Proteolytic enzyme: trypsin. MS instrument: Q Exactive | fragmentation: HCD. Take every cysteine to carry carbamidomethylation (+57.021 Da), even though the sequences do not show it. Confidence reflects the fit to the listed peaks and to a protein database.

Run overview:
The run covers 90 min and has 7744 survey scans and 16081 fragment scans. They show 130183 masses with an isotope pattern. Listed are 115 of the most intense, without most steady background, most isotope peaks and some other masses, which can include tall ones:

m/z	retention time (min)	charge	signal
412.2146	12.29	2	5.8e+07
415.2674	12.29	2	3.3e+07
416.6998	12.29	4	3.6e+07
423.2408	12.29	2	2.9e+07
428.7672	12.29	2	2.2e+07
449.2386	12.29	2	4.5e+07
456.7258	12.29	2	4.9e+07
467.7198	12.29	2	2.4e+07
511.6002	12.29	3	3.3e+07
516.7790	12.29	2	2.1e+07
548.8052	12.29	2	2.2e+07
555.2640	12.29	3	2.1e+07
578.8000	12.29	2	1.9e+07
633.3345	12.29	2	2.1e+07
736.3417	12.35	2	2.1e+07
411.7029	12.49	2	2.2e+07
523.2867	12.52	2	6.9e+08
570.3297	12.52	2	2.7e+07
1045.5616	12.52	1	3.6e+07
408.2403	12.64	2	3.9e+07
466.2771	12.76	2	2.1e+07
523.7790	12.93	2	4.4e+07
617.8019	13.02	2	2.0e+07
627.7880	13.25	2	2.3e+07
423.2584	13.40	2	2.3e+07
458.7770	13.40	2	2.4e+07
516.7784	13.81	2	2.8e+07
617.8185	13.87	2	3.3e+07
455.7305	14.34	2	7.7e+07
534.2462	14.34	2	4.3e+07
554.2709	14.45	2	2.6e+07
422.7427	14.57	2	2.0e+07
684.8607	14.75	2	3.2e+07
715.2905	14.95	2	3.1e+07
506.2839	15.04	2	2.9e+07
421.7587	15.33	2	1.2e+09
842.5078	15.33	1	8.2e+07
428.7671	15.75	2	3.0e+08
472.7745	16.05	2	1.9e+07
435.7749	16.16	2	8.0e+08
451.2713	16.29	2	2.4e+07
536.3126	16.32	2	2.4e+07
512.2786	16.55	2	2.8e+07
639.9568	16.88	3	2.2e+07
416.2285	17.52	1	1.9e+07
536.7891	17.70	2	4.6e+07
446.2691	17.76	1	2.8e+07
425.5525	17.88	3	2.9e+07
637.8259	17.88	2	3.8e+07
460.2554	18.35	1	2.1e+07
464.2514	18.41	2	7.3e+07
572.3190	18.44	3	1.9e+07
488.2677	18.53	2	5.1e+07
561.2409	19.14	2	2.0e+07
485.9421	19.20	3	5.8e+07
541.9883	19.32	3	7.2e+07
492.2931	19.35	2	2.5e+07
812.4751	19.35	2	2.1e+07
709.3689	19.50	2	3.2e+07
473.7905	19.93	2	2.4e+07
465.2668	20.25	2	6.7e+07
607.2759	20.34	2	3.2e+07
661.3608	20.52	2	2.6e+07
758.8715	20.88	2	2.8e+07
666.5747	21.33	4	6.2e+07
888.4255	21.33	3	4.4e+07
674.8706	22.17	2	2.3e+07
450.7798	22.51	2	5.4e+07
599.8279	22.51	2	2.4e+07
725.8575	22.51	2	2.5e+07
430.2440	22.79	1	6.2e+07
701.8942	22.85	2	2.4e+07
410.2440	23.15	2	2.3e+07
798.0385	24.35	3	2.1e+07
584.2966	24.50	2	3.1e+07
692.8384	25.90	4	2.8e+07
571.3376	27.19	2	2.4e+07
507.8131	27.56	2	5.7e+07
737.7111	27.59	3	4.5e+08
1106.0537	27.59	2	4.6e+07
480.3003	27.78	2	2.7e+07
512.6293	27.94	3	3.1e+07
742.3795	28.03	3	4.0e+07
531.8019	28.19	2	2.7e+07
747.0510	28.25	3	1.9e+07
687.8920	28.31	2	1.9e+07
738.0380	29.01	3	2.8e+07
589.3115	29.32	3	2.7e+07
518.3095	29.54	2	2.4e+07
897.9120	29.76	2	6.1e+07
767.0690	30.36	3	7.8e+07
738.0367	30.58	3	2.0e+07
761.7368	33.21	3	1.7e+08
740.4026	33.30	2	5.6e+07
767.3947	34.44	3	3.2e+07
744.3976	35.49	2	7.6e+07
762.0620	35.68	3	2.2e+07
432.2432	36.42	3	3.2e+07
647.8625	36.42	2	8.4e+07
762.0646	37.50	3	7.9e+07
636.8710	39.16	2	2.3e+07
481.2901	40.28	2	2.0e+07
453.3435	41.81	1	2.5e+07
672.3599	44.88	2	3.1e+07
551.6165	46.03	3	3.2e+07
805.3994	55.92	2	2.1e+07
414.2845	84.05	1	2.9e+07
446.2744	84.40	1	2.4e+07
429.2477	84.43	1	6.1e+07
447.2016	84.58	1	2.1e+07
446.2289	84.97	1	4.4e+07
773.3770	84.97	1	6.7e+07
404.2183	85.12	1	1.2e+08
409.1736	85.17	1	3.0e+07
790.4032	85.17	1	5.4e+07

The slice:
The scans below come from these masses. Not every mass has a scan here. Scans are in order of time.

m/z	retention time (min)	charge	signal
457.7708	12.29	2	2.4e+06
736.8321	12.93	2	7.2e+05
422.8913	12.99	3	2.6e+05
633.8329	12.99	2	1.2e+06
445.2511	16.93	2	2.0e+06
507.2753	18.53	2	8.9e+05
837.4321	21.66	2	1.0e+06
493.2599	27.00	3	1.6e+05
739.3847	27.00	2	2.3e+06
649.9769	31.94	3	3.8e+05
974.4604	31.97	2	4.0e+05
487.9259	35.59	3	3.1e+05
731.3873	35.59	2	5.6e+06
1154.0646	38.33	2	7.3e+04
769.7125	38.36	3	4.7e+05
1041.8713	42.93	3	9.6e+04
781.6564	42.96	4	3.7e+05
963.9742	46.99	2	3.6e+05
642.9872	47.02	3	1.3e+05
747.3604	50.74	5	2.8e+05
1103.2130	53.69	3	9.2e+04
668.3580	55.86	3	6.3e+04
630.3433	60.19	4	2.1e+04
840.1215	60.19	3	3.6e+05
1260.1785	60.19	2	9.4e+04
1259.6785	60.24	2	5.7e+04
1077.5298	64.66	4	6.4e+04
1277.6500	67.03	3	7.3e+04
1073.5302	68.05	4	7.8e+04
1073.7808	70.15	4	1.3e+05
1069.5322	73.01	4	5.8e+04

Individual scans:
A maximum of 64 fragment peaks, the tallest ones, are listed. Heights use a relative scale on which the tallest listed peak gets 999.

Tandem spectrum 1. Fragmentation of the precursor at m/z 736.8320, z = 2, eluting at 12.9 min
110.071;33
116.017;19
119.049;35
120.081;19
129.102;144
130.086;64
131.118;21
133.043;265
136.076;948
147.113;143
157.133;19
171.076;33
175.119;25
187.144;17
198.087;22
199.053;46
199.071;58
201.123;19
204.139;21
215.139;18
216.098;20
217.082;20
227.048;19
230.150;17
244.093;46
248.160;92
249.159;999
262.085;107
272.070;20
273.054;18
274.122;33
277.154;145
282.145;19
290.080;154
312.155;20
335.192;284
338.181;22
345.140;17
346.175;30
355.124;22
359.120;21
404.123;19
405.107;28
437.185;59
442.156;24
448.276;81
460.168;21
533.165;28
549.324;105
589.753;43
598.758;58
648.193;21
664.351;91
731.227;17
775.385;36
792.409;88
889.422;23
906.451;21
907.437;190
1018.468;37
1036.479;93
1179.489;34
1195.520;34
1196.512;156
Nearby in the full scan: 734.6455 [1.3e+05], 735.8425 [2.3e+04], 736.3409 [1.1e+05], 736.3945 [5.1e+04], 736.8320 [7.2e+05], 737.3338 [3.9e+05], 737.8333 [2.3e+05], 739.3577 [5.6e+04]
Putative peptide: YICEN(+0.98)QDTISTK [very high]
Interpreted peaks:
| m/z | ion |
|---|---|
| 129.10 | y1-H2O+ |
| 130.09 | y1-NH3+ |
| 133.04 | Imm-C(cam) |
| 136.08 | Imm-Y |
| 147.11 | y1+ |
| 187.14 | internal TI-CO |
| 199.07 | internal DT-H2O |
| 201.12 | internal IS |
| 215.14 | internal TI |
| 216.10 | internal N(+0.98)Q-CO |
| 217.08 | internal DT |
| 230.15 | y2-H2O+ |
| 244.09 | internal N(+0.98)Q |
| 248.16 | y2+ |
| 249.16 | a2+ |
| 262.09 | internal CE-CO |
| 272.07 | internal CE-H2O |
| 274.12 | internal IC |
| 277.15 | b2+ |
| 290.08 | internal CE |
| 335.19 | y3+ |
| 345.14 | internal QDT |
| 359.12 | internal N(+0.98)QD |
| 405.11 | internal CEN(+0.98) |
| 437.19 | b3+ |
| 448.28 | y4+ |
| 460.17 | internal N(+0.98)QDT |
| 533.17 | internal CEN(+0.98)Q |
| 549.32 | y5+ |
| 589.75 | y10-H2O++ |
| 598.76 | y10++ |
| 664.35 | y6+ |
| 775.39 | y7-NH3+ |
| 792.41 | y7+ |
| 889.42 | y8-H2O+ |
| 907.44 | y8+ |
| 1018.47 | y9-H2O+ |
| 1036.48 | y9+ |
| 1179.49 | y10-NH3+ |
| 1196.51 | y10+ |

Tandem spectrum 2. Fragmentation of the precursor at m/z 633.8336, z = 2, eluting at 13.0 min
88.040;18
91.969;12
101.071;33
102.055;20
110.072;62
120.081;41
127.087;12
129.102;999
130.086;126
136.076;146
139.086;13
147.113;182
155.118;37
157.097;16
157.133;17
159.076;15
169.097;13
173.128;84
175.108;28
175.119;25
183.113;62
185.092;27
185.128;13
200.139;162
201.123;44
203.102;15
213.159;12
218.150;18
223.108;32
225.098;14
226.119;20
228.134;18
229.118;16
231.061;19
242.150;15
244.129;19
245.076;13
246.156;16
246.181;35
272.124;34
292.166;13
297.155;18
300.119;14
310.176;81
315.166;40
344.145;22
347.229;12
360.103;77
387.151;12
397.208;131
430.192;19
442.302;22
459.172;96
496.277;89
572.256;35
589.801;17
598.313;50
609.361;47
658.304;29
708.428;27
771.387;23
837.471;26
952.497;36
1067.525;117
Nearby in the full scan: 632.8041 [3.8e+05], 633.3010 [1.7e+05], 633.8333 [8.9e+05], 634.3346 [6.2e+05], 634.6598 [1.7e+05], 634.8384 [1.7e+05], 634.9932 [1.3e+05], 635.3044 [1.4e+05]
Putative peptide: AKDDEVIVSYK [very high]
Interpreted peaks:
| m/z | ion |
|---|---|
| 88.04 | Imm-D |
| 102.06 | Imm-E |
| 129.10 | y1-H2O+ |
| 130.09 | y1-NH3+ |
| 136.08 | Imm-Y |
| 147.11 | y1+ |
| 183.11 | b2-NH3+ |
| 200.14 | b2+ |
| 201.12 | internal EV-CO |
| 213.16 | internal VI |
| 229.12 | internal EV |
| 231.06 | internal DD |
| 244.13 | internal KD |
| 245.08 | internal DE |
| 292.17 | y2-H2O+ |
| 297.16 | b3-H2O+ |
| 310.18 | y2+ |
| 315.17 | b3+ |
| 344.15 | internal DEV |
| 360.10 | internal DDE |
| 397.21 | y3+ |
| 430.19 | b4+ |
| 459.17 | internal DDEV |
| 496.28 | y4+ |
| 589.80 | y10-NH3++ |
| 598.31 | y10++ |
| 609.36 | y5+ |
| 658.30 | b6+ |
| 708.43 | y6+ |
| 771.39 | b7+ |
| 837.47 | y7+ |
| 952.50 | y8+ |
| 1067.53 | y9+ |

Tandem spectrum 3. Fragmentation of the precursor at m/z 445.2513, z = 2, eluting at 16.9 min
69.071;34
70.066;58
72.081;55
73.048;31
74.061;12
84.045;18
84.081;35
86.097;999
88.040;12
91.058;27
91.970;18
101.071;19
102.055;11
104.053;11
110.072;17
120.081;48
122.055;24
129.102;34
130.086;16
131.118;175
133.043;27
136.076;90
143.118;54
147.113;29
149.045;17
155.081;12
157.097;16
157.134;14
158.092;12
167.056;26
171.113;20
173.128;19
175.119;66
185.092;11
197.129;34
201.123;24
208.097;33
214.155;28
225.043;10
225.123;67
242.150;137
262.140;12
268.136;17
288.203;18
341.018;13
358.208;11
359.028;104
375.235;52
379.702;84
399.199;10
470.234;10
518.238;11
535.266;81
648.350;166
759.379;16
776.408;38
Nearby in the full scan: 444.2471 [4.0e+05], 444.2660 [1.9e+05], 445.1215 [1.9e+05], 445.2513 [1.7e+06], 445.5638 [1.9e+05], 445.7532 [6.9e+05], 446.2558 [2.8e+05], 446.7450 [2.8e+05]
Putative peptide: IQLCSLR [very high]
Interpreted peaks:
| m/z | ion |
|---|---|
| 84.05 | Imm-Q-NH3 |
| 86.10 | Imm-L/I |
| 101.07 | Imm-Q |
| 133.04 | Imm-C(cam) |
| 158.09 | y1-NH3+ |
| 173.13 | internal SL-CO |
| 175.12 | y1+ |
| 201.12 | internal SL |
| 214.16 | a2+ |
| 225.12 | b2-NH3+ |
| 242.15 | b2+ |
| 268.14 | y4++ |
| 288.20 | y2+ |
| 358.21 | y3-NH3+ |
| 375.24 | y3+ |
| 379.70 | y6-H2O++ |
| 518.24 | y4-NH3+ |
| 535.27 | y4+ |
| 648.35 | y5+ |
| 759.38 | y6-NH3+ |
| 776.41 | y6+ |

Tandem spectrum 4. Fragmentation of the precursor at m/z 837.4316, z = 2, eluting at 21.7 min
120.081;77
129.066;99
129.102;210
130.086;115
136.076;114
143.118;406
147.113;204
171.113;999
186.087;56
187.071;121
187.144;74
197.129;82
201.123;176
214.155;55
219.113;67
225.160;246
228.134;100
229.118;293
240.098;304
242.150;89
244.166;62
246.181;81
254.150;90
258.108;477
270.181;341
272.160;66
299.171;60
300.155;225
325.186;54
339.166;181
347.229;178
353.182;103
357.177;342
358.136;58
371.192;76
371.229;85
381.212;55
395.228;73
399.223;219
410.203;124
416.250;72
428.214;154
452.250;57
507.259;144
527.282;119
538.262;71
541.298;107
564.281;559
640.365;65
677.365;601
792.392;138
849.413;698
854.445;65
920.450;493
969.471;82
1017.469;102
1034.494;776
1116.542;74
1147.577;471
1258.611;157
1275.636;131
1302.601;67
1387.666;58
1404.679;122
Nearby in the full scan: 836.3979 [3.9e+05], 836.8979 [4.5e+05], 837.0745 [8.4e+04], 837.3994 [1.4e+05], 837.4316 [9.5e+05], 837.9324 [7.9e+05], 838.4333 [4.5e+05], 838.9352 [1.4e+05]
Putative peptide: unknown

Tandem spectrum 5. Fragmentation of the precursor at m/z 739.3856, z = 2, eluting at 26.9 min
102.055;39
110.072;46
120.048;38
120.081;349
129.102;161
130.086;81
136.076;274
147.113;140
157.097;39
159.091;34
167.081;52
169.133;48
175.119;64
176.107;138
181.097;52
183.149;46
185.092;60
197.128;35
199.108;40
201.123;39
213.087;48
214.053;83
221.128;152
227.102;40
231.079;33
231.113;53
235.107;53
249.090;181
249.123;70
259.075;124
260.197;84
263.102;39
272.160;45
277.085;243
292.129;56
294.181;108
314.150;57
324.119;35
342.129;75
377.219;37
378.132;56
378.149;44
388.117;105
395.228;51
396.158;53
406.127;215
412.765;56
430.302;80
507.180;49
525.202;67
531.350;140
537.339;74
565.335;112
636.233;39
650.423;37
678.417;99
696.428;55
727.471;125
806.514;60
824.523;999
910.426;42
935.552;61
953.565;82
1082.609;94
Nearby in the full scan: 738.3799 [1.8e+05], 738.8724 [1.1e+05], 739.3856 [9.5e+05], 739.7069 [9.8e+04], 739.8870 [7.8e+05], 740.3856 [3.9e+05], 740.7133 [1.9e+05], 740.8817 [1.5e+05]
Putative peptide: FTM(+15.99)EEPPVTGLLK [very high]
Interpreted peaks:
| m/z | ion |
|---|---|
| 102.06 | Imm-E |
| 120.08 | Imm-F |
| 129.10 | y1-H2O+ |
| 130.09 | y1-NH3+ |
| 147.11 | y1+ |
| 169.13 | internal PV-CO |
| 197.13 | internal PV |
| 199.11 | internal EP-CO |
| 201.12 | internal VT |
| 221.13 | a2+ |
| 227.10 | internal EP |
| 231.08 | internal TM(+15.99)-H2O |
| 231.11 | b2-H2O+ |
| 249.09 | internal TM(+15.99) |
| 249.12 | b2+ |
| 259.08 | internal M(+15.99)E-H2O |
| 260.20 | y2+ |
| 272.16 | internal TGL |
| 277.09 | internal M(+15.99)E |
| 294.18 | internal PPV |
| 378.13 | internal TM(+15.99)E |
| 378.15 | b3-H2O+ |
| 388.12 | internal M(+15.99)EE-H2O |
| 395.23 | internal PPVT |
| 396.16 | b3+ |
| 406.13 | internal M(+15.99)EE |
| 412.77 | y8++ |
| 430.30 | y4+ |
| 525.20 | b4+ |
| 531.35 | y5+ |
| 565.34 | internal PPVTGL |
| 636.23 | b5-H2O+ |
| 727.47 | y7+ |
| 806.51 | y8-H2O+ |
| 824.52 | y8+ |
| 935.55 | y9-H2O+ |
| 953.57 | y9+ |
| 1082.61 | y10+ |

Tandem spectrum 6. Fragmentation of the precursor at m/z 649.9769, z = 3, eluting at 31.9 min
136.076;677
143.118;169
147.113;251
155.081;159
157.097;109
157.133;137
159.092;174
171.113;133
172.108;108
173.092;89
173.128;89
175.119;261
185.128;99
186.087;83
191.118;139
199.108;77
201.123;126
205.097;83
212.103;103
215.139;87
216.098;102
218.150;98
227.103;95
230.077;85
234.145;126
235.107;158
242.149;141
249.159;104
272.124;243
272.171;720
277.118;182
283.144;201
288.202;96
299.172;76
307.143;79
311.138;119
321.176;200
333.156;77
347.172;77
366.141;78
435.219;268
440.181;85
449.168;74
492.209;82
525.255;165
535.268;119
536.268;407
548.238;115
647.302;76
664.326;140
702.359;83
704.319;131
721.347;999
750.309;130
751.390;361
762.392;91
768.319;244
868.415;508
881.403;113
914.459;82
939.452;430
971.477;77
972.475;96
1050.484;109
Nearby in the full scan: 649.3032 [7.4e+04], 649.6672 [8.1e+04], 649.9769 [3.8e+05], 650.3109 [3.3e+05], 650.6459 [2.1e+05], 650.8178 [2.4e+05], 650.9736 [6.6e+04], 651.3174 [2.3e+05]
Putative peptide: VGDFEYGIQAFGQTNSSK [very high]
Interpreted peaks:
| m/z | ion |
|---|---|
| 136.08 | Imm-Y |
| 143.12 | internal GI-CO |
| 147.11 | y1+ |
| 157.10 | b2+ |
| 171.11 | internal GI |
| 186.09 | internal GQ |
| 205.10 | internal FG |
| 216.10 | internal TN |
| 234.15 | y2+ |
| 242.15 | internal IQ |
| 272.12 | b3+ |
| 277.12 | internal FE |
| 299.17 | internal GIQ |
| 321.18 | y3+ |
| 333.16 | internal FGQ |
| 347.17 | internal QAF |
| 435.22 | y4+ |
| 440.18 | internal FEY |
| 449.17 | internal GDFE |
| 525.26 | y10-H2O++ |
| 536.27 | y5+ |
| 548.24 | b5+ |
| 647.30 | y6-NH3+ |
| 664.33 | y6+ |
| 704.32 | y7-NH3+ |
| 721.35 | y7+ |
| 750.31 | b7-H2O+ |
| 768.32 | b7+ |
| 868.42 | y8+ |
| 881.40 | b8+ |
| 939.45 | y9+ |
| 1050.48 | y10-NH3+ |

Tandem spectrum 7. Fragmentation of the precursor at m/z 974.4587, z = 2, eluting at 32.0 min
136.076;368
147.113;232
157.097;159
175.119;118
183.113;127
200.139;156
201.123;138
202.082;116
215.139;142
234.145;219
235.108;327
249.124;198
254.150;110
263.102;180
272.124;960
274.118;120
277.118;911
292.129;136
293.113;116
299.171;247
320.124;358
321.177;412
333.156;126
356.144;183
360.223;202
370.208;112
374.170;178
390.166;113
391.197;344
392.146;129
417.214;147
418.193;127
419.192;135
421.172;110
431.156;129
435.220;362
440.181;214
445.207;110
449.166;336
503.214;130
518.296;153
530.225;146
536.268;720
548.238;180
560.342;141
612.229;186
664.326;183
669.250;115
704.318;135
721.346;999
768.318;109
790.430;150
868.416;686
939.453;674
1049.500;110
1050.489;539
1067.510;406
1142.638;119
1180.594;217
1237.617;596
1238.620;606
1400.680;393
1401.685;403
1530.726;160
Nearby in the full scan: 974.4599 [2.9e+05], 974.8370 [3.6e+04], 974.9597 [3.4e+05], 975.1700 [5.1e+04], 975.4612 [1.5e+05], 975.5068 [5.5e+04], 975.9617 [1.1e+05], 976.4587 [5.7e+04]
Same neutral mass as scan 6, at another charge and at about the same time. The peaks in common include that scan's y2+, y3+, y4+, y5+, y6+, y7+, y8+ and y9+.
Putative peptide: VGDFEYGIQAFGQTNSSK [very high]
Interpreted peaks:
| m/z | ion |
|---|---|
| 136.08 | Imm-Y |
| 147.11 | y1+ |
| 157.10 | b2+ |
| 202.08 | internal NS |
| 234.15 | y2+ |
| 235.11 | internal DF-CO |
| 249.12 | internal FE-CO |
| 263.10 | internal DF |
| 272.12 | b3+ |
| 277.12 | internal FE |
| 293.11 | internal EY |
| 299.17 | internal GIQ |
| 320.12 | internal GDF |
| 321.18 | y3+ |
| 333.16 | internal FGQ |
| 370.21 | internal GIQA |
| 391.20 | a4+ |
| 392.15 | internal DFE |
| 418.19 | y4-NH3+ |
| 419.19 | b4+ |
| 435.22 | y4+ |
| 440.18 | internal FEY |
| 449.17 | internal GDFE |
| 530.23 | b5-H2O+ |
| 536.27 | y5+ |
| 548.24 | b5+ |
| 664.33 | y6+ |
| 704.32 | y7-NH3+ |
| 721.35 | y7+ |
| 768.32 | b7+ |
| 868.42 | y8+ |
| 939.45 | y9+ |
| 1049.50 | y10-H2O+ |
| 1050.49 | y10-NH3+ |
| 1067.51 | y10+ |
| 1180.59 | y11+ |
| 1237.62 | y12+ |
| 1238.62 | y12+ iso1 |
| 1400.68 | y13+ |
| 1401.69 | y13+ iso1 |

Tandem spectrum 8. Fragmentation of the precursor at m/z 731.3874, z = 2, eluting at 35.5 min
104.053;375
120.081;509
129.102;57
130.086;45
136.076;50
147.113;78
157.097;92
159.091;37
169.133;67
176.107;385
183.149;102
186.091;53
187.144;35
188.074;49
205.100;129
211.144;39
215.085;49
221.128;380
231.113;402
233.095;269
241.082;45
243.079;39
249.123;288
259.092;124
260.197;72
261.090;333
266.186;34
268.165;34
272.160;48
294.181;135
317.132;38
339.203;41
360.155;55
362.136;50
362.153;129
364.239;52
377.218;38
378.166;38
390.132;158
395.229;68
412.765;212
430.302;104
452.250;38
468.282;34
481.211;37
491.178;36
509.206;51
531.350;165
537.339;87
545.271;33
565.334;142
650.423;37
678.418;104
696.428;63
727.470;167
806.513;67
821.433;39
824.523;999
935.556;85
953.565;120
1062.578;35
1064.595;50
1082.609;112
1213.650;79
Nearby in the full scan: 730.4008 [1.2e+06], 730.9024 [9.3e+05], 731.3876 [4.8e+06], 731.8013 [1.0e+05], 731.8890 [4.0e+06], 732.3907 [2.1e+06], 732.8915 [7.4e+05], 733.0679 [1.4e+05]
Against scan 5, this peptide measures about 16.00 Da lighter. Shared peaks include scan 5's y2+, y4+, y5+, y7+, y8+, y8++, y9+ and y10+. Moved by the same mass: that scan's b4+ to 509.21.
Putative peptide: FTMEEPPVTGLLK [very high]
Interpreted peaks:
| m/z | ion |
|---|---|
| 104.05 | Imm-M |
| 120.08 | Imm-F |
| 129.10 | y1-H2O+ |
| 130.09 | y1-NH3+ |
| 147.11 | y1+ |
| 205.10 | internal TM-CO |
| 215.09 | internal TM-H2O |
| 221.13 | a2+ |
| 231.11 | b2-H2O+ |
| 233.10 | internal TM |
| 241.08 | internal EE-H2O |
| 243.08 | internal ME-H2O |
| 249.12 | b2+ |
| 259.09 | internal EE |
| 260.20 | y2+ |
| 261.09 | internal ME |
| 272.16 | internal TGL |
| 294.18 | internal PPV |
| 362.14 | internal TME |
| 362.15 | b3-H2O+ |
| 364.24 | y7++ |
| 390.13 | internal MEE |
| 395.23 | internal PPVT |
| 412.77 | y8++ |
| 430.30 | y4+ |
| 452.25 | internal PPVTG |
| 468.28 | y9-H2O++ |
| 481.21 | a4+ |
| 491.18 | internal TMEE |
| 509.21 | b4+ |
| 531.35 | y5+ |
| 565.33 | internal PPVTGL |
| 727.47 | y7+ |
| 806.51 | y8-H2O+ |
| 824.52 | y8+ |
| 935.56 | y9-H2O+ |
| 953.57 | y9+ |
| 1064.60 | y10-H2O+ |
| 1082.61 | y10+ |
| 1213.65 | y11+ |

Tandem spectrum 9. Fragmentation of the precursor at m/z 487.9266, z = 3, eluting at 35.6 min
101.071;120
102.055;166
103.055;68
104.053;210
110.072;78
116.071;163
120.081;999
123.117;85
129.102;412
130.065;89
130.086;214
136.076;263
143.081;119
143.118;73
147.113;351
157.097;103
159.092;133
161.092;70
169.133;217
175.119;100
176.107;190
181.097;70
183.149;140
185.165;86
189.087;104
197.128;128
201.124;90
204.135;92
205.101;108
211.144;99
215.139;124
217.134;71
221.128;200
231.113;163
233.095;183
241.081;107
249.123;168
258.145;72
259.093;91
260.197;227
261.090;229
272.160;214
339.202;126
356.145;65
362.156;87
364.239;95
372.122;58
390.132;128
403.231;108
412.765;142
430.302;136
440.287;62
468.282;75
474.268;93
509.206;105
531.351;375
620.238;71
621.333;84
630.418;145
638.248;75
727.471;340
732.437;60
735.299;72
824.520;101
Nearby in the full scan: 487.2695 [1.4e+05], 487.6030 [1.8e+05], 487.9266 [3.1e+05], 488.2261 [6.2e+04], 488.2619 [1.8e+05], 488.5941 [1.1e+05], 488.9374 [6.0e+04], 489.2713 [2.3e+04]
The same neutral mass as scan 8, in a different charge state and at about the same time. Recurring here: that scan's y1+, y2+, y4+, y5+, y7+, y7++, y8+ and y8++.
Putative peptide: FTMEEPPVTGLLK [very high]
Interpreted peaks:
| m/z | ion |
|---|---|
| 102.06 | Imm-E |
| 104.05 | Imm-M |
| 120.08 | Imm-F |
| 129.10 | y1-H2O+ |
| 130.09 | y1-NH3+ |
| 147.11 | y1+ |
| 169.13 | internal PV-CO |
| 197.13 | internal PV |
| 201.12 | internal VT |
| 205.10 | internal TM-CO |
| 221.13 | a2+ |
| 231.11 | b2-H2O+ |
| 233.10 | internal TM |
| 241.08 | internal EE-H2O |
| 249.12 | b2+ |
| 258.15 | internal VTG |
| 259.09 | internal EE |
| 260.20 | y2+ |
| 261.09 | internal ME |
| 272.16 | internal TGL |
| 356.15 | internal EEP |
| 362.16 | b3-H2O+ |
| 364.24 | y7++ |
| 372.12 | internal MEE-H2O |
| 390.13 | internal MEE |
| 412.77 | y8++ |
| 430.30 | y4+ |
| 468.28 | y9-H2O++ |
| 509.21 | b4+ |
| 531.35 | y5+ |
| 620.24 | b5-H2O+ |
| 630.42 | y6+ |
| 638.25 | b5+ |
| 727.47 | y7+ |
| 735.30 | b6+ |
| 824.52 | y8+ |

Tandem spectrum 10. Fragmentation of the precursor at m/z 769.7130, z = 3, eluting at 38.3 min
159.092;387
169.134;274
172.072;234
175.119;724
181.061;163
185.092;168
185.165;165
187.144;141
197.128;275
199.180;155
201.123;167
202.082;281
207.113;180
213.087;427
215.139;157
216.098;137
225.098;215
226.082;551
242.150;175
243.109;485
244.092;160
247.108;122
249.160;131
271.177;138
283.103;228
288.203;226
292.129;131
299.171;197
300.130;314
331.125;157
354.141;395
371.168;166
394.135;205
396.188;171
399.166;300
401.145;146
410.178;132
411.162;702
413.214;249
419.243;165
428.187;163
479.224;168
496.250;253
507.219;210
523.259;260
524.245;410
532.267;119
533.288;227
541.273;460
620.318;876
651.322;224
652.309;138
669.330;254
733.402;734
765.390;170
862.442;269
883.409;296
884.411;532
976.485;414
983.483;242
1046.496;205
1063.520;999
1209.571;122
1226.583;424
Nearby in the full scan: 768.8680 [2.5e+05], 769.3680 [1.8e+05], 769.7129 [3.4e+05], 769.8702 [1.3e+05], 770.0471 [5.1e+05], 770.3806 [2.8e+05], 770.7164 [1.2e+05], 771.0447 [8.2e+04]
Putative peptide: QNQGIQIGNQYSNELSNMLR [very high]
Interpreted peaks:
| m/z | ion |
|---|---|
| 172.07 | internal GN |
| 175.12 | y1+ |
| 201.12 | internal LS |
| 202.08 | internal SN |
| 216.10 | internal NE-CO |
| 225.10 | b2-H2O+ |
| 226.08 | b2-NH3+ |
| 242.15 | internal IQ |
| 243.11 | b2+ |
| 244.09 | internal NE |
| 271.18 | y2-NH3+ |
| 288.20 | y2+ |
| 292.13 | internal QY |
| 299.17 | internal QGI |
| 300.13 | internal NQG |
| 331.13 | internal SNE |
| 354.14 | b3-NH3+ |
| 371.17 | b3+ |
| 410.18 | b4-H2O+ |
| 411.16 | b4-NH3+ |
| 413.21 | internal NQGI |
| 419.24 | y3+ |
| 428.19 | b4+ |
| 523.26 | b5-H2O+ |
| 524.25 | b5-NH3+ |
| 532.27 | y9++ |
| 533.29 | y4+ |
| 541.27 | b5+ |
| 620.32 | y5+ |
| 651.32 | b6-H2O+ |
| 652.31 | b6-NH3+ |
| 669.33 | b6+ |
| 733.40 | y6+ |
| 765.39 | b7-NH3+ |
| 862.44 | y7+ |
| 976.49 | y8+ |
| 1046.50 | y9-NH3+ |
| 1063.52 | y9+ |
| 1226.58 | y10+ |

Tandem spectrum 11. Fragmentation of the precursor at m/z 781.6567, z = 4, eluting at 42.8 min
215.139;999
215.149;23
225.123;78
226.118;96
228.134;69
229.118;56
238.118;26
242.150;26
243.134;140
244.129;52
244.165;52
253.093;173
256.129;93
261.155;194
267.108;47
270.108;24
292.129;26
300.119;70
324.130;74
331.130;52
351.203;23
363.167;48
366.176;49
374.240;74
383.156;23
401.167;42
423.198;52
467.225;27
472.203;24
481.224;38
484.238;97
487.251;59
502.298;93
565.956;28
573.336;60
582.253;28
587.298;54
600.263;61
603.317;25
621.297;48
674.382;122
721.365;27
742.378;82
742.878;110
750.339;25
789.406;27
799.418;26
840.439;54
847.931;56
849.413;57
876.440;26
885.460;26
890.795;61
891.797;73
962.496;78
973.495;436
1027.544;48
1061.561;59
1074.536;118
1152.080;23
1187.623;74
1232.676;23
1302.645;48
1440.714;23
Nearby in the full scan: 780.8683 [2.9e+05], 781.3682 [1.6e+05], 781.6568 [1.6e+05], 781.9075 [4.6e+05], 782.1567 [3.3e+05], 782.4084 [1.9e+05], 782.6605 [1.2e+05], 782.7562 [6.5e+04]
Putative peptide: ELPNPASIDHEVIVVAHDLTPSDTAQLNK [high]
Interpreted peaks:
| m/z | ion |
|---|---|
| 215.14 | a2+ |
| 225.12 | b2-H2O+ |
| 228.13 | internal LN |
| 229.12 | internal ID |
| 238.12 | internal PAS-H2O |
| 242.15 | internal QL |
| 243.13 | b2+ |
| 244.13 | y2-NH3+ |
| 253.09 | internal DH |
| 256.13 | internal PAS |
| 261.16 | y2+ |
| 267.11 | internal HE |
| 300.12 | internal PSD |
| 324.13 | internal AHD |
| 366.18 | internal IDH |
| 374.24 | y3+ |
| 401.17 | internal TPSD |
| 423.20 | internal VAHD |
| 467.23 | internal HDLT |
| 472.20 | internal PSDTA |
| 484.24 | internal PASID |
| 487.25 | y9++ |
| 502.30 | y4+ |
| 573.34 | y5+ |
| 600.26 | internal PSDTAQ |
| 621.30 | internal PASIDH |
| 674.38 | y6+ |
| 789.41 | y7+ |
| 876.44 | y8+ |
| 890.80 | y25+++ |
| 973.50 | y9+ |
| 1187.62 | y11+ |

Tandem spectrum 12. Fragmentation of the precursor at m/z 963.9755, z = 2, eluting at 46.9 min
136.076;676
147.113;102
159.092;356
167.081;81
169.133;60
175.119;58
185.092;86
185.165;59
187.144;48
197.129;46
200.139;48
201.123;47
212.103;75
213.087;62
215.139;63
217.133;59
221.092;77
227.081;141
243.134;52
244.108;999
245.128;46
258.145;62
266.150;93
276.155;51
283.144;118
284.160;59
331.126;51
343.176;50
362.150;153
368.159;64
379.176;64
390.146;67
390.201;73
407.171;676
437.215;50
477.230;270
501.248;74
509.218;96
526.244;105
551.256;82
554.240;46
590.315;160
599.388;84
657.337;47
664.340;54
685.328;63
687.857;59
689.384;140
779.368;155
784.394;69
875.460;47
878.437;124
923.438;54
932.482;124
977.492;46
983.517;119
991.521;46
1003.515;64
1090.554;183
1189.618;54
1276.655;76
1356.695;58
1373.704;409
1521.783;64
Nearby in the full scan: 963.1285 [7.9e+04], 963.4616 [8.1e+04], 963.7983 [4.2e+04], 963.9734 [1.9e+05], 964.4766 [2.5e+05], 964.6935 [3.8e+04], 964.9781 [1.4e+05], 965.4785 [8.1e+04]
Putative peptide: WGYFPSVSAGWVISNEK [very high]
Interpreted peaks:
| m/z | ion |
|---|---|
| 136.08 | Imm-Y |
| 147.11 | y1+ |
| 159.09 | Imm-W |
| 167.08 | internal PS-H2O |
| 185.09 | internal PS |
| 201.12 | internal IS |
| 217.13 | internal FP-CO |
| 221.09 | internal GY |
| 244.11 | b2+ |
| 245.13 | internal FP |
| 258.15 | y2-H2O+ |
| 266.15 | internal PSV-H2O |
| 276.16 | y2+ |
| 284.16 | internal PSV |
| 331.13 | internal SNE |
| 343.18 | internal GWV |
| 368.16 | internal GYF |
| 379.18 | a3+ |
| 390.20 | y3+ |
| 407.17 | b3+ |
| 477.23 | y4+ |
| 526.24 | a4+ |
| 554.24 | b4+ |
| 590.32 | y5+ |
| 689.38 | y6+ |
| 875.46 | y7+ |
| 932.48 | y8+ |
| 1003.52 | y9+ |
| 1090.55 | y10+ |
| 1189.62 | y11+ |
| 1276.66 | y12+ |
| 1373.70 | y13+ |

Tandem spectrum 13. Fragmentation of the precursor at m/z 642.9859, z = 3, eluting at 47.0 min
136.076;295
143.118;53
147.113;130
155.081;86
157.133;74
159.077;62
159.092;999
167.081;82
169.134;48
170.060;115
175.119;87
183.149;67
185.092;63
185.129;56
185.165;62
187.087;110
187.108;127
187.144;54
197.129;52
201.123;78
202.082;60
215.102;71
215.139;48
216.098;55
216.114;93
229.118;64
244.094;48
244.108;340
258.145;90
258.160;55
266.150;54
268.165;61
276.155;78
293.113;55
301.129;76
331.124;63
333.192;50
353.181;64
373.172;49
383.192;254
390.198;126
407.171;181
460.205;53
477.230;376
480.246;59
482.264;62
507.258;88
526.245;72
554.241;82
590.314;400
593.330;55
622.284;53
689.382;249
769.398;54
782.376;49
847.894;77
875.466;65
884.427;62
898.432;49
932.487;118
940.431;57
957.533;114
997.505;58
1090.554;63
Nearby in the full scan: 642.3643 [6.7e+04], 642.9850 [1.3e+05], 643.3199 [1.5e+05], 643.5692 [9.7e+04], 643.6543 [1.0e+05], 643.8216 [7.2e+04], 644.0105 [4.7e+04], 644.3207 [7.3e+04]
Same neutral mass as scan 12, in a different charge state and at about the same time. Recurring here: scan 12's y2+, y3+, y4+, y5+, y6+, y7+, y8+ and y10+.
Putative peptide: WGYFPSVSAGWVISNEK [very high]
Interpreted peaks:
| m/z | ion |
|---|---|
| 136.08 | Imm-Y |
| 147.11 | y1+ |
| 159.08 | internal SA |
| 159.09 | Imm-W |
| 167.08 | internal PS-H2O |
| 185.09 | internal PS |
| 187.09 | y3-NH3++ |
| 187.11 | internal SV |
| 201.12 | internal IS |
| 202.08 | internal SN |
| 216.10 | internal SAG |
| 216.11 | a2+ |
| 244.09 | internal NE |
| 244.11 | b2+ |
| 258.15 | y2-H2O+ |
| 276.16 | y2+ |
| 331.12 | internal SNE |
| 373.17 | y3-NH3+ |
| 390.20 | y3+ |
| 407.17 | b3+ |
| 460.21 | y4-NH3+ |
| 477.23 | y4+ |
| 526.25 | a4+ |
| 554.24 | b4+ |
| 590.31 | y5+ |
| 689.38 | y6+ |
| 875.47 | y7+ |
| 932.49 | y8+ |
| 1090.55 | y10+ |

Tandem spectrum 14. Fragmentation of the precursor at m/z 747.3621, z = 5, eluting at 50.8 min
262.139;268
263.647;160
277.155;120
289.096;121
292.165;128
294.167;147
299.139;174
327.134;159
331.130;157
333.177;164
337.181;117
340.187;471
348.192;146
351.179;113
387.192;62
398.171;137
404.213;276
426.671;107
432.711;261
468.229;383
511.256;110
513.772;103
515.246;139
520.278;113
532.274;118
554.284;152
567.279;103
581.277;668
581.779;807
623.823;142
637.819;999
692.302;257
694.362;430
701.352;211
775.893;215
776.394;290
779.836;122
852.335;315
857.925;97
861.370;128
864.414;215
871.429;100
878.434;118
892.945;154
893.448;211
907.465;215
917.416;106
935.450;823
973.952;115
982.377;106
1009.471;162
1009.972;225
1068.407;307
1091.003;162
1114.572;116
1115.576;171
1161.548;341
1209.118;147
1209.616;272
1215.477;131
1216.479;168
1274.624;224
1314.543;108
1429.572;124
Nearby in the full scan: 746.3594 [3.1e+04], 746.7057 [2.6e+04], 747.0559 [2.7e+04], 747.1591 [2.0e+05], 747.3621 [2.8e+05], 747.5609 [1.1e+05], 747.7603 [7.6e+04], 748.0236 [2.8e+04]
Putative peptide: RHPYFYAPELLYYAIIYKDVFSECCQAADK selected as M+2 [very high]
Interpreted peaks:
| m/z | ion |
|---|---|
| 262.14 | y2+ |
| 277.16 | internal LY |
| 289.10 | internal CQ |
| 292.17 | internal YK |
| 294.17 | b2+ |
| 299.14 | internal YY-CO |
| 327.13 | internal YY |
| 333.18 | y3+ |
| 340.19 | internal PEL |
| 348.19 | internal YAI |
| 351.18 | b5++ |
| 398.17 | internal YYA |
| 404.21 | y4+ |
| 426.67 | y7++ |
| 432.71 | b6++ |
| 468.23 | b7++ |
| 511.26 | internal LYYA |
| 515.25 | y5-NH3+ |
| 520.28 | internal IYKD |
| 532.27 | y5+ |
| 554.28 | b4+ |
| 581.28 | b9++ |
| 581.78 | b9++ iso1 |
| 637.82 | b10++ |
| 692.30 | y6+ |
| 694.36 | b11++ |
| 701.35 | b5+ |
| 775.89 | b12++ |
| 776.39 | b12++ iso1 |
| 852.34 | y7+ |
| 864.41 | b6+ |
| 892.95 | b14++ |
| 893.45 | b14++ iso1 |
| 917.42 | y15++ |
| 935.45 | b7+ |
| 973.95 | y16++ |
| 1009.47 | y17++ |
| 1009.97 | y17++ iso1 |
| 1068.41 | y9+ |
| 1091.00 | y18++ |
| 1161.55 | b9+ |
| 1209.12 | b19++ |
| 1209.62 | b19++ iso1 |
| 1215.48 | y10+ |
| 1216.48 | y10+ iso1 |
| 1274.62 | b10+ |
| 1314.54 | y11+ |
| 1429.57 | y12+ |

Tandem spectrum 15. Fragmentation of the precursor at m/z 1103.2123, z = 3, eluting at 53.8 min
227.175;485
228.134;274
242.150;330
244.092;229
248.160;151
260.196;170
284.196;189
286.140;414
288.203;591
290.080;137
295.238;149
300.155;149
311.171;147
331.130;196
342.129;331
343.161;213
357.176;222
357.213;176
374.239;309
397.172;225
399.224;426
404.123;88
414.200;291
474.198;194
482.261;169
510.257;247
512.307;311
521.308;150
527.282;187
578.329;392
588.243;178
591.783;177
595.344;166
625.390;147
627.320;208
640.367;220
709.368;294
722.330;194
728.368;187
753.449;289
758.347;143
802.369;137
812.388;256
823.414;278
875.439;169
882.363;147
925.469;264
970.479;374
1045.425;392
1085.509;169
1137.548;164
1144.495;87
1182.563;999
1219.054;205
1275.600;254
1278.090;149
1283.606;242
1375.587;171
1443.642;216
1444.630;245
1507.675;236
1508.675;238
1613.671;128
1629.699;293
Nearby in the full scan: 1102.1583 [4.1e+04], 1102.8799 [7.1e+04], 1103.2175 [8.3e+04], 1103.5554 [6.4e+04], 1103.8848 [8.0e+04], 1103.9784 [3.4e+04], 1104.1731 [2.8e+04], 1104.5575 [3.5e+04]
Putative peptide: LLLQDGLPVGTAGSQNLGECTPDFNMGFNLK selected as M+1 [moderate]; LLLQDGLPVGTAGSQN(+0.98)LGECTPDFNMGFNLK [very low]
Interpreted peaks, assuming the first:
| m/z | ion |
|---|---|
| 227.18 | b2+ |
| 260.20 | y2+ |
| 286.14 | internal DGL |
| 300.16 | internal LGE |
| 357.18 | internal LQD |
| 357.21 | y3-NH3+ |
| 374.24 | y3+ |
| 414.20 | internal LQDG |
| 474.20 | internal PDFN |
| 521.31 | y4+ |
| 578.33 | y5+ |
| 591.78 | y10++ |
| 640.37 | b6+ |
| 709.37 | y6+ |
| 722.33 | y12++ |
| 753.45 | b7+ |
| 823.41 | y7+ |
| 970.48 | y8+ |
| 1085.51 | y9+ |
| 1182.56 | y10+ |
| 1283.61 | y11+ |
| 1443.64 | y12+ |
| 1629.70 | y14+ |

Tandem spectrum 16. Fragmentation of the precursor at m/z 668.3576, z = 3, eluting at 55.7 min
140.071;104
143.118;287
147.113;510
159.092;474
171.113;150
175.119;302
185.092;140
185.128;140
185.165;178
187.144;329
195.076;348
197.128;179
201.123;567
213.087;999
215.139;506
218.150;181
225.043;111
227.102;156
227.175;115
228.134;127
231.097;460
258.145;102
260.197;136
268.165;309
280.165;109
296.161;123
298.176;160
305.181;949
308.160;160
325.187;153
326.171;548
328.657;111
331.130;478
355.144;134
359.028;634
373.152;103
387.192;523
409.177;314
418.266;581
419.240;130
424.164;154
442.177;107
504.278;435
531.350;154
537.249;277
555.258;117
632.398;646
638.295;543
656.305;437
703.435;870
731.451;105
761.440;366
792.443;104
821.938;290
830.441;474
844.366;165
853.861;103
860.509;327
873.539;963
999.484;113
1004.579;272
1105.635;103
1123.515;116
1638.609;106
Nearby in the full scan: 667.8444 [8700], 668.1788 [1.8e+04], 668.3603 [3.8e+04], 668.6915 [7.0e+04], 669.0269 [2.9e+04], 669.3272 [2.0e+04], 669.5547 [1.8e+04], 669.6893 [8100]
Putative peptide: ETIPPCSLTMGIATLLSAK [low]; ETIPPCSITMGIATLLSAK [low]
Interpreted peaks, assuming the first:
| m/z | ion |
|---|---|
| 143.12 | internal GI-CO |
| 147.11 | y1+ |
| 171.11 | internal GI |
| 185.13 | internal IA |
| 187.14 | internal TI-CO |
| 197.13 | internal TI-H2O |
| 201.12 | y2-NH3+ |
| 213.09 | b2-H2O+ |
| 215.14 | internal TI |
| 218.15 | y2+ |
| 227.18 | internal LL |
| 231.10 | b2+ |
| 305.18 | y3+ |
| 326.17 | b3-H2O+ |
| 355.14 | internal PPC |
| 418.27 | y4+ |
| 442.18 | internal PPCS |
| 531.35 | y5+ |
| 555.26 | internal PPCSL |
| 632.40 | y6+ |
| 656.31 | internal PPCSLT |
| 703.44 | y7+ |
| 821.94 | y16-NH3++ |
| 830.44 | y16++ |
| 873.54 | y9+ |
| 999.48 | b9+ |
| 1004.58 | y10+ |
| 1105.64 | y11+ |

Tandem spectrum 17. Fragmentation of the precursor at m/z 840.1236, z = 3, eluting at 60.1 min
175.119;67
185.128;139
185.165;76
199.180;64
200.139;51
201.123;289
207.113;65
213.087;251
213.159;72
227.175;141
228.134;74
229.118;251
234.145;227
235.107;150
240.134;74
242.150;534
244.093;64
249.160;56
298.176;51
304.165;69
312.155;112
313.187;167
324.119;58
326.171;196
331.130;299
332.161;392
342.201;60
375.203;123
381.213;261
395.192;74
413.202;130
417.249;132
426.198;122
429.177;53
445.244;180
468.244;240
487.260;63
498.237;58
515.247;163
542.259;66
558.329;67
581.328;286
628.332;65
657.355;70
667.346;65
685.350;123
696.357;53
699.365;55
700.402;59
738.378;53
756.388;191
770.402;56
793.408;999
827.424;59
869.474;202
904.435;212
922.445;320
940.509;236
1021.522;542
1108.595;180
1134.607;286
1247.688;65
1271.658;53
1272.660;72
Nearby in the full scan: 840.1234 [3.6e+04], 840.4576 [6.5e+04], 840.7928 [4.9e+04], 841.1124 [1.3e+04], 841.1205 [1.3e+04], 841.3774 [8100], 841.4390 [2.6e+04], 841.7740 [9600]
Putative peptide: GIAASDGIAIAPAYLLVEPDLSFSK [very high]
Interpreted peaks:
| m/z | ion |
|---|---|
| 185.13 | internal IA |
| 185.17 | internal LV-CO |
| 199.18 | internal LL-CO |
| 201.12 | internal LS |
| 207.11 | internal AY-CO |
| 213.09 | internal PD |
| 213.16 | internal LV |
| 227.18 | internal LL |
| 229.12 | internal VE |
| 234.15 | y2+ |
| 235.11 | internal AY |
| 240.13 | internal APA |
| 242.15 | b3+ |
| 313.19 | b4+ |
| 326.17 | internal VEP |
| 332.16 | internal PAY |
| 342.20 | internal LVE |
| 381.21 | y3+ |
| 413.20 | internal PDLS |
| 445.24 | internal PAYL |
| 468.24 | y4+ |
| 515.25 | b6+ |
| 558.33 | internal PAYLL |
| 581.33 | y5+ |
| 657.36 | a8+ |
| 667.35 | b8-H2O+ |
| 685.35 | b8+ |
| 696.36 | y6+ |
| 738.38 | b9-H2O+ |
| 756.39 | b9+ |
| 793.41 | y7+ |
| 869.47 | b10+ |
| 904.44 | y8-H2O+ |
| 922.45 | y8+ |
| 940.51 | b11+ |
| 1021.52 | y9+ |
| 1108.60 | b13+ |
| 1134.61 | y10+ |
| 1247.69 | y11+ |
| 1271.66 | b14+ |
| 1272.66 | b14+ iso1 |

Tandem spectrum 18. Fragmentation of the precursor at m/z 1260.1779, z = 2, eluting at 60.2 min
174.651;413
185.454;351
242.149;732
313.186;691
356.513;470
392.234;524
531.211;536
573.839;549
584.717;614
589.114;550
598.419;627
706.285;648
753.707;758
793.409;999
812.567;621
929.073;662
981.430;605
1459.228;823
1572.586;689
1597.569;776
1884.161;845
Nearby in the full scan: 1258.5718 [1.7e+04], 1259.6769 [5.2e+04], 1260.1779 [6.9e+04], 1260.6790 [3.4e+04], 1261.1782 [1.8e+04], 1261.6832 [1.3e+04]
Putative peptide: GIAASDGIAIAPAYLLVEPDLSFSK selected as M+1 [low]
Interpreted peaks:
| m/z | ion |
|---|---|
| 242.15 | b3+ |
| 313.19 | b4+ |
| 793.41 | y7+ |

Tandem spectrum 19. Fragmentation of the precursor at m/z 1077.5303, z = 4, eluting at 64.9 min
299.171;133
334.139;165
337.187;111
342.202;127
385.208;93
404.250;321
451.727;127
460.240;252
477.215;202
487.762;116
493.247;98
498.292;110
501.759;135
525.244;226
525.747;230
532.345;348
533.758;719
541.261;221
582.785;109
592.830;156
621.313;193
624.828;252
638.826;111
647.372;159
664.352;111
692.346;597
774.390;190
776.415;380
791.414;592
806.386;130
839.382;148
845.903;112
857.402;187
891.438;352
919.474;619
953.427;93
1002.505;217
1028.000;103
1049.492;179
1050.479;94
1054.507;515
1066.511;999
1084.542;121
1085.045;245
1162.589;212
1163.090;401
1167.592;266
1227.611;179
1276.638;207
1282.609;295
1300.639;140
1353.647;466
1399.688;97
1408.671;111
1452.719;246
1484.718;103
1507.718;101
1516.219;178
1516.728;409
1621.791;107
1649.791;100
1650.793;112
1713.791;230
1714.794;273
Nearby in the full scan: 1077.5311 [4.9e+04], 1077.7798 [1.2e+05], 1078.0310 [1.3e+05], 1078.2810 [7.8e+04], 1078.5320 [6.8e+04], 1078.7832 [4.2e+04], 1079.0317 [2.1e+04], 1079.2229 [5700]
Putative peptide: LNANAHAVQM(+15.99)PIGSADTFEGVIDLINM(+15.99)VADIYDEDKLGSK [very high]
Interpreted peaks:
| m/z | ion |
|---|---|
| 299.17 | b3+ |
| 334.14 | internal FEG |
| 342.20 | internal IDL |
| 385.21 | internal GVID |
| 404.25 | y4+ |
| 451.73 | b9-NH3++ |
| 460.24 | b9++ |
| 525.24 | b10-NH3++ |
| 525.75 | b10-NH3++ iso1 |
| 532.35 | y5+ |
| 533.76 | b10++ |
| 541.26 | internal PIGSAD |
| 621.31 | b6+ |
| 638.83 | b12++ |
| 647.37 | y6+ |
| 664.35 | a7+ |
| 692.35 | b7+ |
| 774.39 | b8-NH3+ |
| 776.42 | y7+ |
| 791.41 | b8+ |
| 845.90 | b17-NH3++ |
| 857.40 | y15++ |
| 891.44 | y8+ |
| 919.47 | b9+ |
| 1002.51 | b10-CH4SO+ |
| 1028.00 | y18++ |
| 1049.49 | b10-NH3+ |
| 1054.51 | y9+ |
| 1066.51 | b10+ |
| 1084.54 | y19++ |
| 1085.05 | y19++ iso1 |
| 1162.59 | y21++ |
| 1163.09 | y21++ iso1 |
| 1167.59 | y10+ |
| 1276.64 | b12+ |
| 1282.61 | y11+ |
| 1300.64 | y23++ |
| 1353.65 | y12+ |
| 1399.69 | y25-H2O++ |
| 1408.67 | y25++ |
| 1452.72 | y13+ |
| 1507.72 | y28-NH3++ |
| 1516.22 | y28++ |
| 1516.73 | y28++ iso1 |
| 1649.79 | y15-CH4SO+ |
| 1650.79 | y15-CH4SO+ iso1 |
| 1713.79 | y15+ |
| 1714.79 | y15+ iso1 |

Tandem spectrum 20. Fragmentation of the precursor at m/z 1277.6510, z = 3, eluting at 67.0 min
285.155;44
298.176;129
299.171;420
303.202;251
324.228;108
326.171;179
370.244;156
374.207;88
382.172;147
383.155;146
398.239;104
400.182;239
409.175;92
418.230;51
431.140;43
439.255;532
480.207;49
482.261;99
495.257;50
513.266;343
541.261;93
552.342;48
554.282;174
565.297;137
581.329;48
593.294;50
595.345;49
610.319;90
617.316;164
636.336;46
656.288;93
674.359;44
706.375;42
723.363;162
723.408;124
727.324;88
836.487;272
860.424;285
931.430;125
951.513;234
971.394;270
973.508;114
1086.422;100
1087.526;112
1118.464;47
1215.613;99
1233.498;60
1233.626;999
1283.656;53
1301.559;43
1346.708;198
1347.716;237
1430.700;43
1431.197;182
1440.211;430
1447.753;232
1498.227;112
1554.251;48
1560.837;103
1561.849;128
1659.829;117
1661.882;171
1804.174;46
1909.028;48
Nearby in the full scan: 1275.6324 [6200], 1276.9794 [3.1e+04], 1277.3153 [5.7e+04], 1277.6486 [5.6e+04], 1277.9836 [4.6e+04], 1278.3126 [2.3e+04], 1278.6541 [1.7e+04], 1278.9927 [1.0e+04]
Putative peptide: IQGVDPILDPSEGGLGEEDFVTLTLPYLHSAFDGVK selected as M+2 [very high]
Interpreted peaks:
| m/z | ion |
|---|---|
| 285.16 | internal QGV |
| 299.17 | b3+ |
| 303.20 | y3+ |
| 324.23 | internal PIL |
| 326.17 | internal DPI |
| 370.24 | a4+ |
| 374.21 | internal LPY |
| 398.24 | b4+ |
| 400.18 | internal QGVD |
| 418.23 | y4+ |
| 431.14 | internal GEED |
| 439.26 | internal DPIL |
| 495.26 | b5-H2O+ |
| 513.27 | b5+ |
| 541.26 | internal PSEGGL |
| 565.30 | y5+ |
| 593.29 | b6-NH3+ |
| 610.32 | b6+ |
| 617.32 | y11++ |
| 636.34 | y6+ |
| 706.38 | b7-NH3+ |
| 723.36 | y7+ |
| 723.41 | b7+ |
| 836.49 | b8+ |
| 860.42 | y8+ |
| 951.51 | b9+ |
| 973.51 | y9+ |
| 1215.61 | y11-H2O+ |
| 1233.63 | y11+ |
| 1346.71 | y12+ |
| 1347.72 | y12+ iso1 |
| 1430.70 | y27-H2O++ |
| 1431.20 | y27-NH3++ |
| 1447.75 | y13+ |
| 1560.84 | y14+ |
| 1561.85 | y14+ iso1 |
| 1659.83 | b17-H2O+ |
| 1661.88 | y15+ |

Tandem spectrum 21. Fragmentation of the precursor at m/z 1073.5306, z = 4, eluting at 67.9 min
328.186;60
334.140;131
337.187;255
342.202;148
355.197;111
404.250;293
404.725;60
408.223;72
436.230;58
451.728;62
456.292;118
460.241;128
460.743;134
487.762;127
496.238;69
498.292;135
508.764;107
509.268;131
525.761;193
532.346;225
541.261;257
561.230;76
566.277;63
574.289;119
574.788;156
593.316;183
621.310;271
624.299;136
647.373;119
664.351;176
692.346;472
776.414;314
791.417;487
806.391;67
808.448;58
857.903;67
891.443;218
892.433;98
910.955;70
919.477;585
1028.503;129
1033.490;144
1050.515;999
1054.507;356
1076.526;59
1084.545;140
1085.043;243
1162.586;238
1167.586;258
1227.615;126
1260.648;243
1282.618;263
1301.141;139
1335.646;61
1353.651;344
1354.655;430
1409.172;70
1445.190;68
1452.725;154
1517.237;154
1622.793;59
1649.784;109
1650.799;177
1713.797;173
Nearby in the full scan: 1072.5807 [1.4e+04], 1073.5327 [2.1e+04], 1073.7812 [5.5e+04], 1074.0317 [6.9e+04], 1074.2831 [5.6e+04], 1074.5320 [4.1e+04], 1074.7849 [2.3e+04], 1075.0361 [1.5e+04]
Compared with scan 19, the neutral mass is about 16.00 Da lighter. Recurring here: scan 19's y9+, y10+, y11+, y12+, y13+, y15+, y19++ and y21++. Moved by the same mass, divided by the ion's charge: scan 19's b10+ to 1050.52, b10++ to 525.76, b12+ to 1260.65.
Putative peptide: LNANAHAVQMPIGSADTFEGVIDLINM(+15.99)VADIYDEDKLGSK [very high]
Interpreted peaks:
| m/z | ion |
|---|---|
| 328.19 | internal VID |
| 334.14 | internal FEG |
| 342.20 | internal IDL |
| 355.20 | internal PIGS |
| 404.25 | y4+ |
| 436.23 | internal HAVQ |
| 451.73 | b9-NH3++ |
| 460.24 | b9++ |
| 460.74 | b9++ iso1 |
| 525.76 | b10++ |
| 532.35 | y5+ |
| 541.26 | internal PIGSAD |
| 574.29 | b11++ |
| 574.79 | b11++ iso1 |
| 593.32 | a6+ |
| 621.31 | b6+ |
| 647.37 | y6+ |
| 664.35 | a7+ |
| 692.35 | b7+ |
| 776.41 | y7+ |
| 791.42 | b8+ |
| 891.44 | y8+ |
| 919.48 | b9+ |
| 1033.49 | b10-NH3+ |
| 1050.52 | b10+ |
| 1054.51 | y9+ |
| 1084.55 | y19++ |
| 1085.04 | y19++ iso1 |
| 1162.59 | y21++ |
| 1167.59 | y10+ |
| 1260.65 | b12+ |
| 1282.62 | y11+ |
| 1335.65 | y12-H2O+ |
| 1353.65 | y12+ |
| 1354.66 | y12+ iso1 |
| 1452.73 | y13+ |
| 1713.80 | y15+ |

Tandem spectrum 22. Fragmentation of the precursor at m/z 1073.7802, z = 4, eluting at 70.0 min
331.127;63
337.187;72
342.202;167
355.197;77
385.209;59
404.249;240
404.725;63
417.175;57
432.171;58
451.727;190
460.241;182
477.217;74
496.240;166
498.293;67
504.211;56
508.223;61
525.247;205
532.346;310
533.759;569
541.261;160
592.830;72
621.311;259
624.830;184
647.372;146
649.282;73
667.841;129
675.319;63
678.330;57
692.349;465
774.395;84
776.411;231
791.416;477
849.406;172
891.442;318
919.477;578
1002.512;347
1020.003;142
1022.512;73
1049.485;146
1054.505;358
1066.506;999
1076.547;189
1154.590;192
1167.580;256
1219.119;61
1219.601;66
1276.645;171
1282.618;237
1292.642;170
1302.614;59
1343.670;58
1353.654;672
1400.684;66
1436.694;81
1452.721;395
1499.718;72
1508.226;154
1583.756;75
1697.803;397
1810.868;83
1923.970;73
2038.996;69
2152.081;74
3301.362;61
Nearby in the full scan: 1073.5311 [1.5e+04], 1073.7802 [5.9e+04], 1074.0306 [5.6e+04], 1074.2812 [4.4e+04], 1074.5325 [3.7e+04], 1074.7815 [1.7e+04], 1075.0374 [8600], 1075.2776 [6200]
Putative peptide: LNANAHAVQM(+15.99)PIGSADTFEGVIDLINMVADIYDEDKLGSK selected as M+1 [very high]
Interpreted peaks:
| m/z | ion |
|---|---|
| 331.13 | internal GSAD |
| 342.20 | internal IDL |
| 355.20 | internal PIGS |
| 385.21 | internal GVID |
| 404.25 | y4+ |
| 451.73 | b9-NH3++ |
| 460.24 | b9++ |
| 525.25 | b10-NH3++ |
| 532.35 | y5+ |
| 533.76 | b10++ |
| 541.26 | internal PIGSAD |
| 621.31 | b6+ |
| 647.37 | y6+ |
| 675.32 | b7-NH3+ |
| 692.35 | b7+ |
| 774.40 | b8-NH3+ |
| 776.41 | y7+ |
| 791.42 | b8+ |
| 849.41 | y15++ |
| 891.44 | y8+ |
| 919.48 | b9+ |
| 1002.51 | b10-CH4SO+ |
| 1020.00 | y18++ |
| 1049.49 | b10-NH3+ |
| 1054.51 | y9+ |
| 1066.51 | b10+ |
| 1076.55 | y19++ |
| 1154.59 | y21++ |
| 1167.58 | y10+ |
| 1219.12 | y22++ |
| 1276.65 | b12+ |
| 1282.62 | y11+ |
| 1292.64 | y23++ |
| 1353.65 | y12+ |
| 1400.68 | y25++ |
| 1452.72 | y13+ |
| 1499.72 | y28-NH3++ |
| 1508.23 | y28++ |
| 1583.76 | y14+ |
| 1697.80 | y15+ |
| 1923.97 | y17+ |
| 2039.00 | y18+ |
| 2152.08 | y19+ |

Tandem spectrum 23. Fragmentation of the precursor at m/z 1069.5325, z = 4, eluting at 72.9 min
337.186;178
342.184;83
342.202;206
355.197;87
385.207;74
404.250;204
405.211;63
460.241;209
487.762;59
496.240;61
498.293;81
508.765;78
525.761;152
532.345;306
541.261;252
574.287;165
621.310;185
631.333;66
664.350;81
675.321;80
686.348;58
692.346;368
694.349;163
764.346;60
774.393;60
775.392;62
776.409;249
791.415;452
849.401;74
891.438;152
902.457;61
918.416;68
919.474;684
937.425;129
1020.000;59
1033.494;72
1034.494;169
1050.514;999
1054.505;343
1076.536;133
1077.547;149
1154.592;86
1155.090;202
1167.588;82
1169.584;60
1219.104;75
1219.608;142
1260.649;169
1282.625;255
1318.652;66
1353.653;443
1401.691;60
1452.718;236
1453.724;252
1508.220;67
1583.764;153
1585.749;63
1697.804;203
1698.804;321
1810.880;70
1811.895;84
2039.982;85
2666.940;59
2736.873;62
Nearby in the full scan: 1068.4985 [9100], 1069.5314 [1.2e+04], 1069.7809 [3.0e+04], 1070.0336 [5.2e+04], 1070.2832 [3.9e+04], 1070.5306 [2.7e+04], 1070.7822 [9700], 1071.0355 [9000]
Against scan 21, the neutral mass is about 15.99 Da lighter. Recurring here: scan 21's y5+, y7+, y8+, y9+, y10+, y11+, y12+ and y13+. Shifted by that mass, divided by the ion's charge: scan 21's y15+ to 1697.80, y19++ to 1076.54, y21++ to 1154.59.
Putative peptide: LNANAHAVQMPIGSADTFEGVIDLINMVADIYDEDKLGSK [very high]
Interpreted peaks:
| m/z | ion |
|---|---|
| 342.18 | internal MPI |
| 342.20 | internal IDL |
| 355.20 | internal PIGS |
| 385.21 | internal GVID |
| 404.25 | y4+ |
| 460.24 | b9++ |
| 525.76 | b10++ |
| 532.35 | y5+ |
| 541.26 | internal PIGSAD |
| 574.29 | b11++ |
| 621.31 | b6+ |
| 664.35 | a7+ |
| 675.32 | b7-NH3+ |
| 692.35 | b7+ |
| 694.35 | b14-NH3++ |
| 774.39 | b8-NH3+ |
| 776.41 | y7+ |
| 791.42 | b8+ |
| 849.40 | y15++ |
| 891.44 | y8+ |
| 919.47 | b9+ |
| 1020.00 | y18++ |
| 1033.49 | b10-NH3+ |
| 1050.51 | b10+ |
| 1054.51 | y9+ |
| 1076.54 | y19++ |
| 1154.59 | y21++ |
| 1155.09 | y21++ iso1 |
| 1167.59 | y10+ |
| 1219.10 | y22++ |
| 1219.61 | y22++ iso1 |
| 1260.65 | b12+ |
| 1282.63 | y11+ |
| 1353.65 | y12+ |
| 1452.72 | y13+ |
| 1453.72 | y13+ iso1 |
| 1508.22 | y28++ |
| 1583.76 | y14+ |
| 1697.80 | y15+ |
| 1698.80 | y15+ iso1 |
| 1810.88 | y16+ |
| 1811.90 | y16+ iso1 |

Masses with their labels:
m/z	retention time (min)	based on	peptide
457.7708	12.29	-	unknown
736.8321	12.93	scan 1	YICEN(+0.98)QDTISTK
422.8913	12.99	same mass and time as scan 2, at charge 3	AKDDEVIVSYK
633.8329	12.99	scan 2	AKDDEVIVSYK
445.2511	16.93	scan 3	IQLCSLR
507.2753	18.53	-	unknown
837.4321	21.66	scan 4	unknown
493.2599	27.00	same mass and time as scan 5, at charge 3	FTM(+15.99)EEPPVTGLLK
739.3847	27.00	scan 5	FTM(+15.99)EEPPVTGLLK
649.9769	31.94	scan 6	VGDFEYGIQAFGQTNSSK
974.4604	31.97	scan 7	VGDFEYGIQAFGQTNSSK
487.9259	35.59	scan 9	FTMEEPPVTGLLK
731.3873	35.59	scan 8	FTMEEPPVTGLLK
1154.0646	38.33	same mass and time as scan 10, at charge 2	QNQGIQIGNQYSNELSNMLR
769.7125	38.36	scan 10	QNQGIQIGNQYSNELSNMLR
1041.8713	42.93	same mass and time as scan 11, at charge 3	ELPNPASIDHEVIVVAHDLTPSDTAQLNK
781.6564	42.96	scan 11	ELPNPASIDHEVIVVAHDLTPSDTAQLNK
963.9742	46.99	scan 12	WGYFPSVSAGWVISNEK
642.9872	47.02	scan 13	WGYFPSVSAGWVISNEK
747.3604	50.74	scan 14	RHPYFYAPELLYYAIIYKDVFSECCQAADK selected as M+2
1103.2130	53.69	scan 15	LLLQDGLPVGTAGSQNLGECTPDFNMGFNLK selected as M+1 (uncertain)
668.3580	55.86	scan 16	ETIPPCSLTMGIATLLSAK (I or L uncertain)
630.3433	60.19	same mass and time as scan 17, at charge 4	GIAASDGIAIAPAYLLVEPDLSFSK
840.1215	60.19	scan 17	GIAASDGIAIAPAYLLVEPDLSFSK
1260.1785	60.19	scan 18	GIAASDGIAIAPAYLLVEPDLSFSK selected as M+1 (only a guess)
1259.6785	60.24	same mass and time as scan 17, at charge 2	GIAASDGIAIAPAYLLVEPDLSFSK
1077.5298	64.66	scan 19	LNANAHAVQM(+15.99)PIGSADTFEGVIDLINM(+15.99)VADIYDEDKLGSK
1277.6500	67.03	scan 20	IQGVDPILDPSEGGLGEEDFVTLTLPYLHSAFDGVK selected as M+2
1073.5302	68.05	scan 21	LNANAHAVQMPIGSADTFEGVIDLINM(+15.99)VADIYDEDKLGSK
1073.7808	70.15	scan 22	LNANAHAVQM(+15.99)PIGSADTFEGVIDLINMVADIYDEDKLGSK selected as M+1
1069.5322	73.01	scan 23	LNANAHAVQMPIGSADTFEGVIDLINMVADIYDEDKLGSK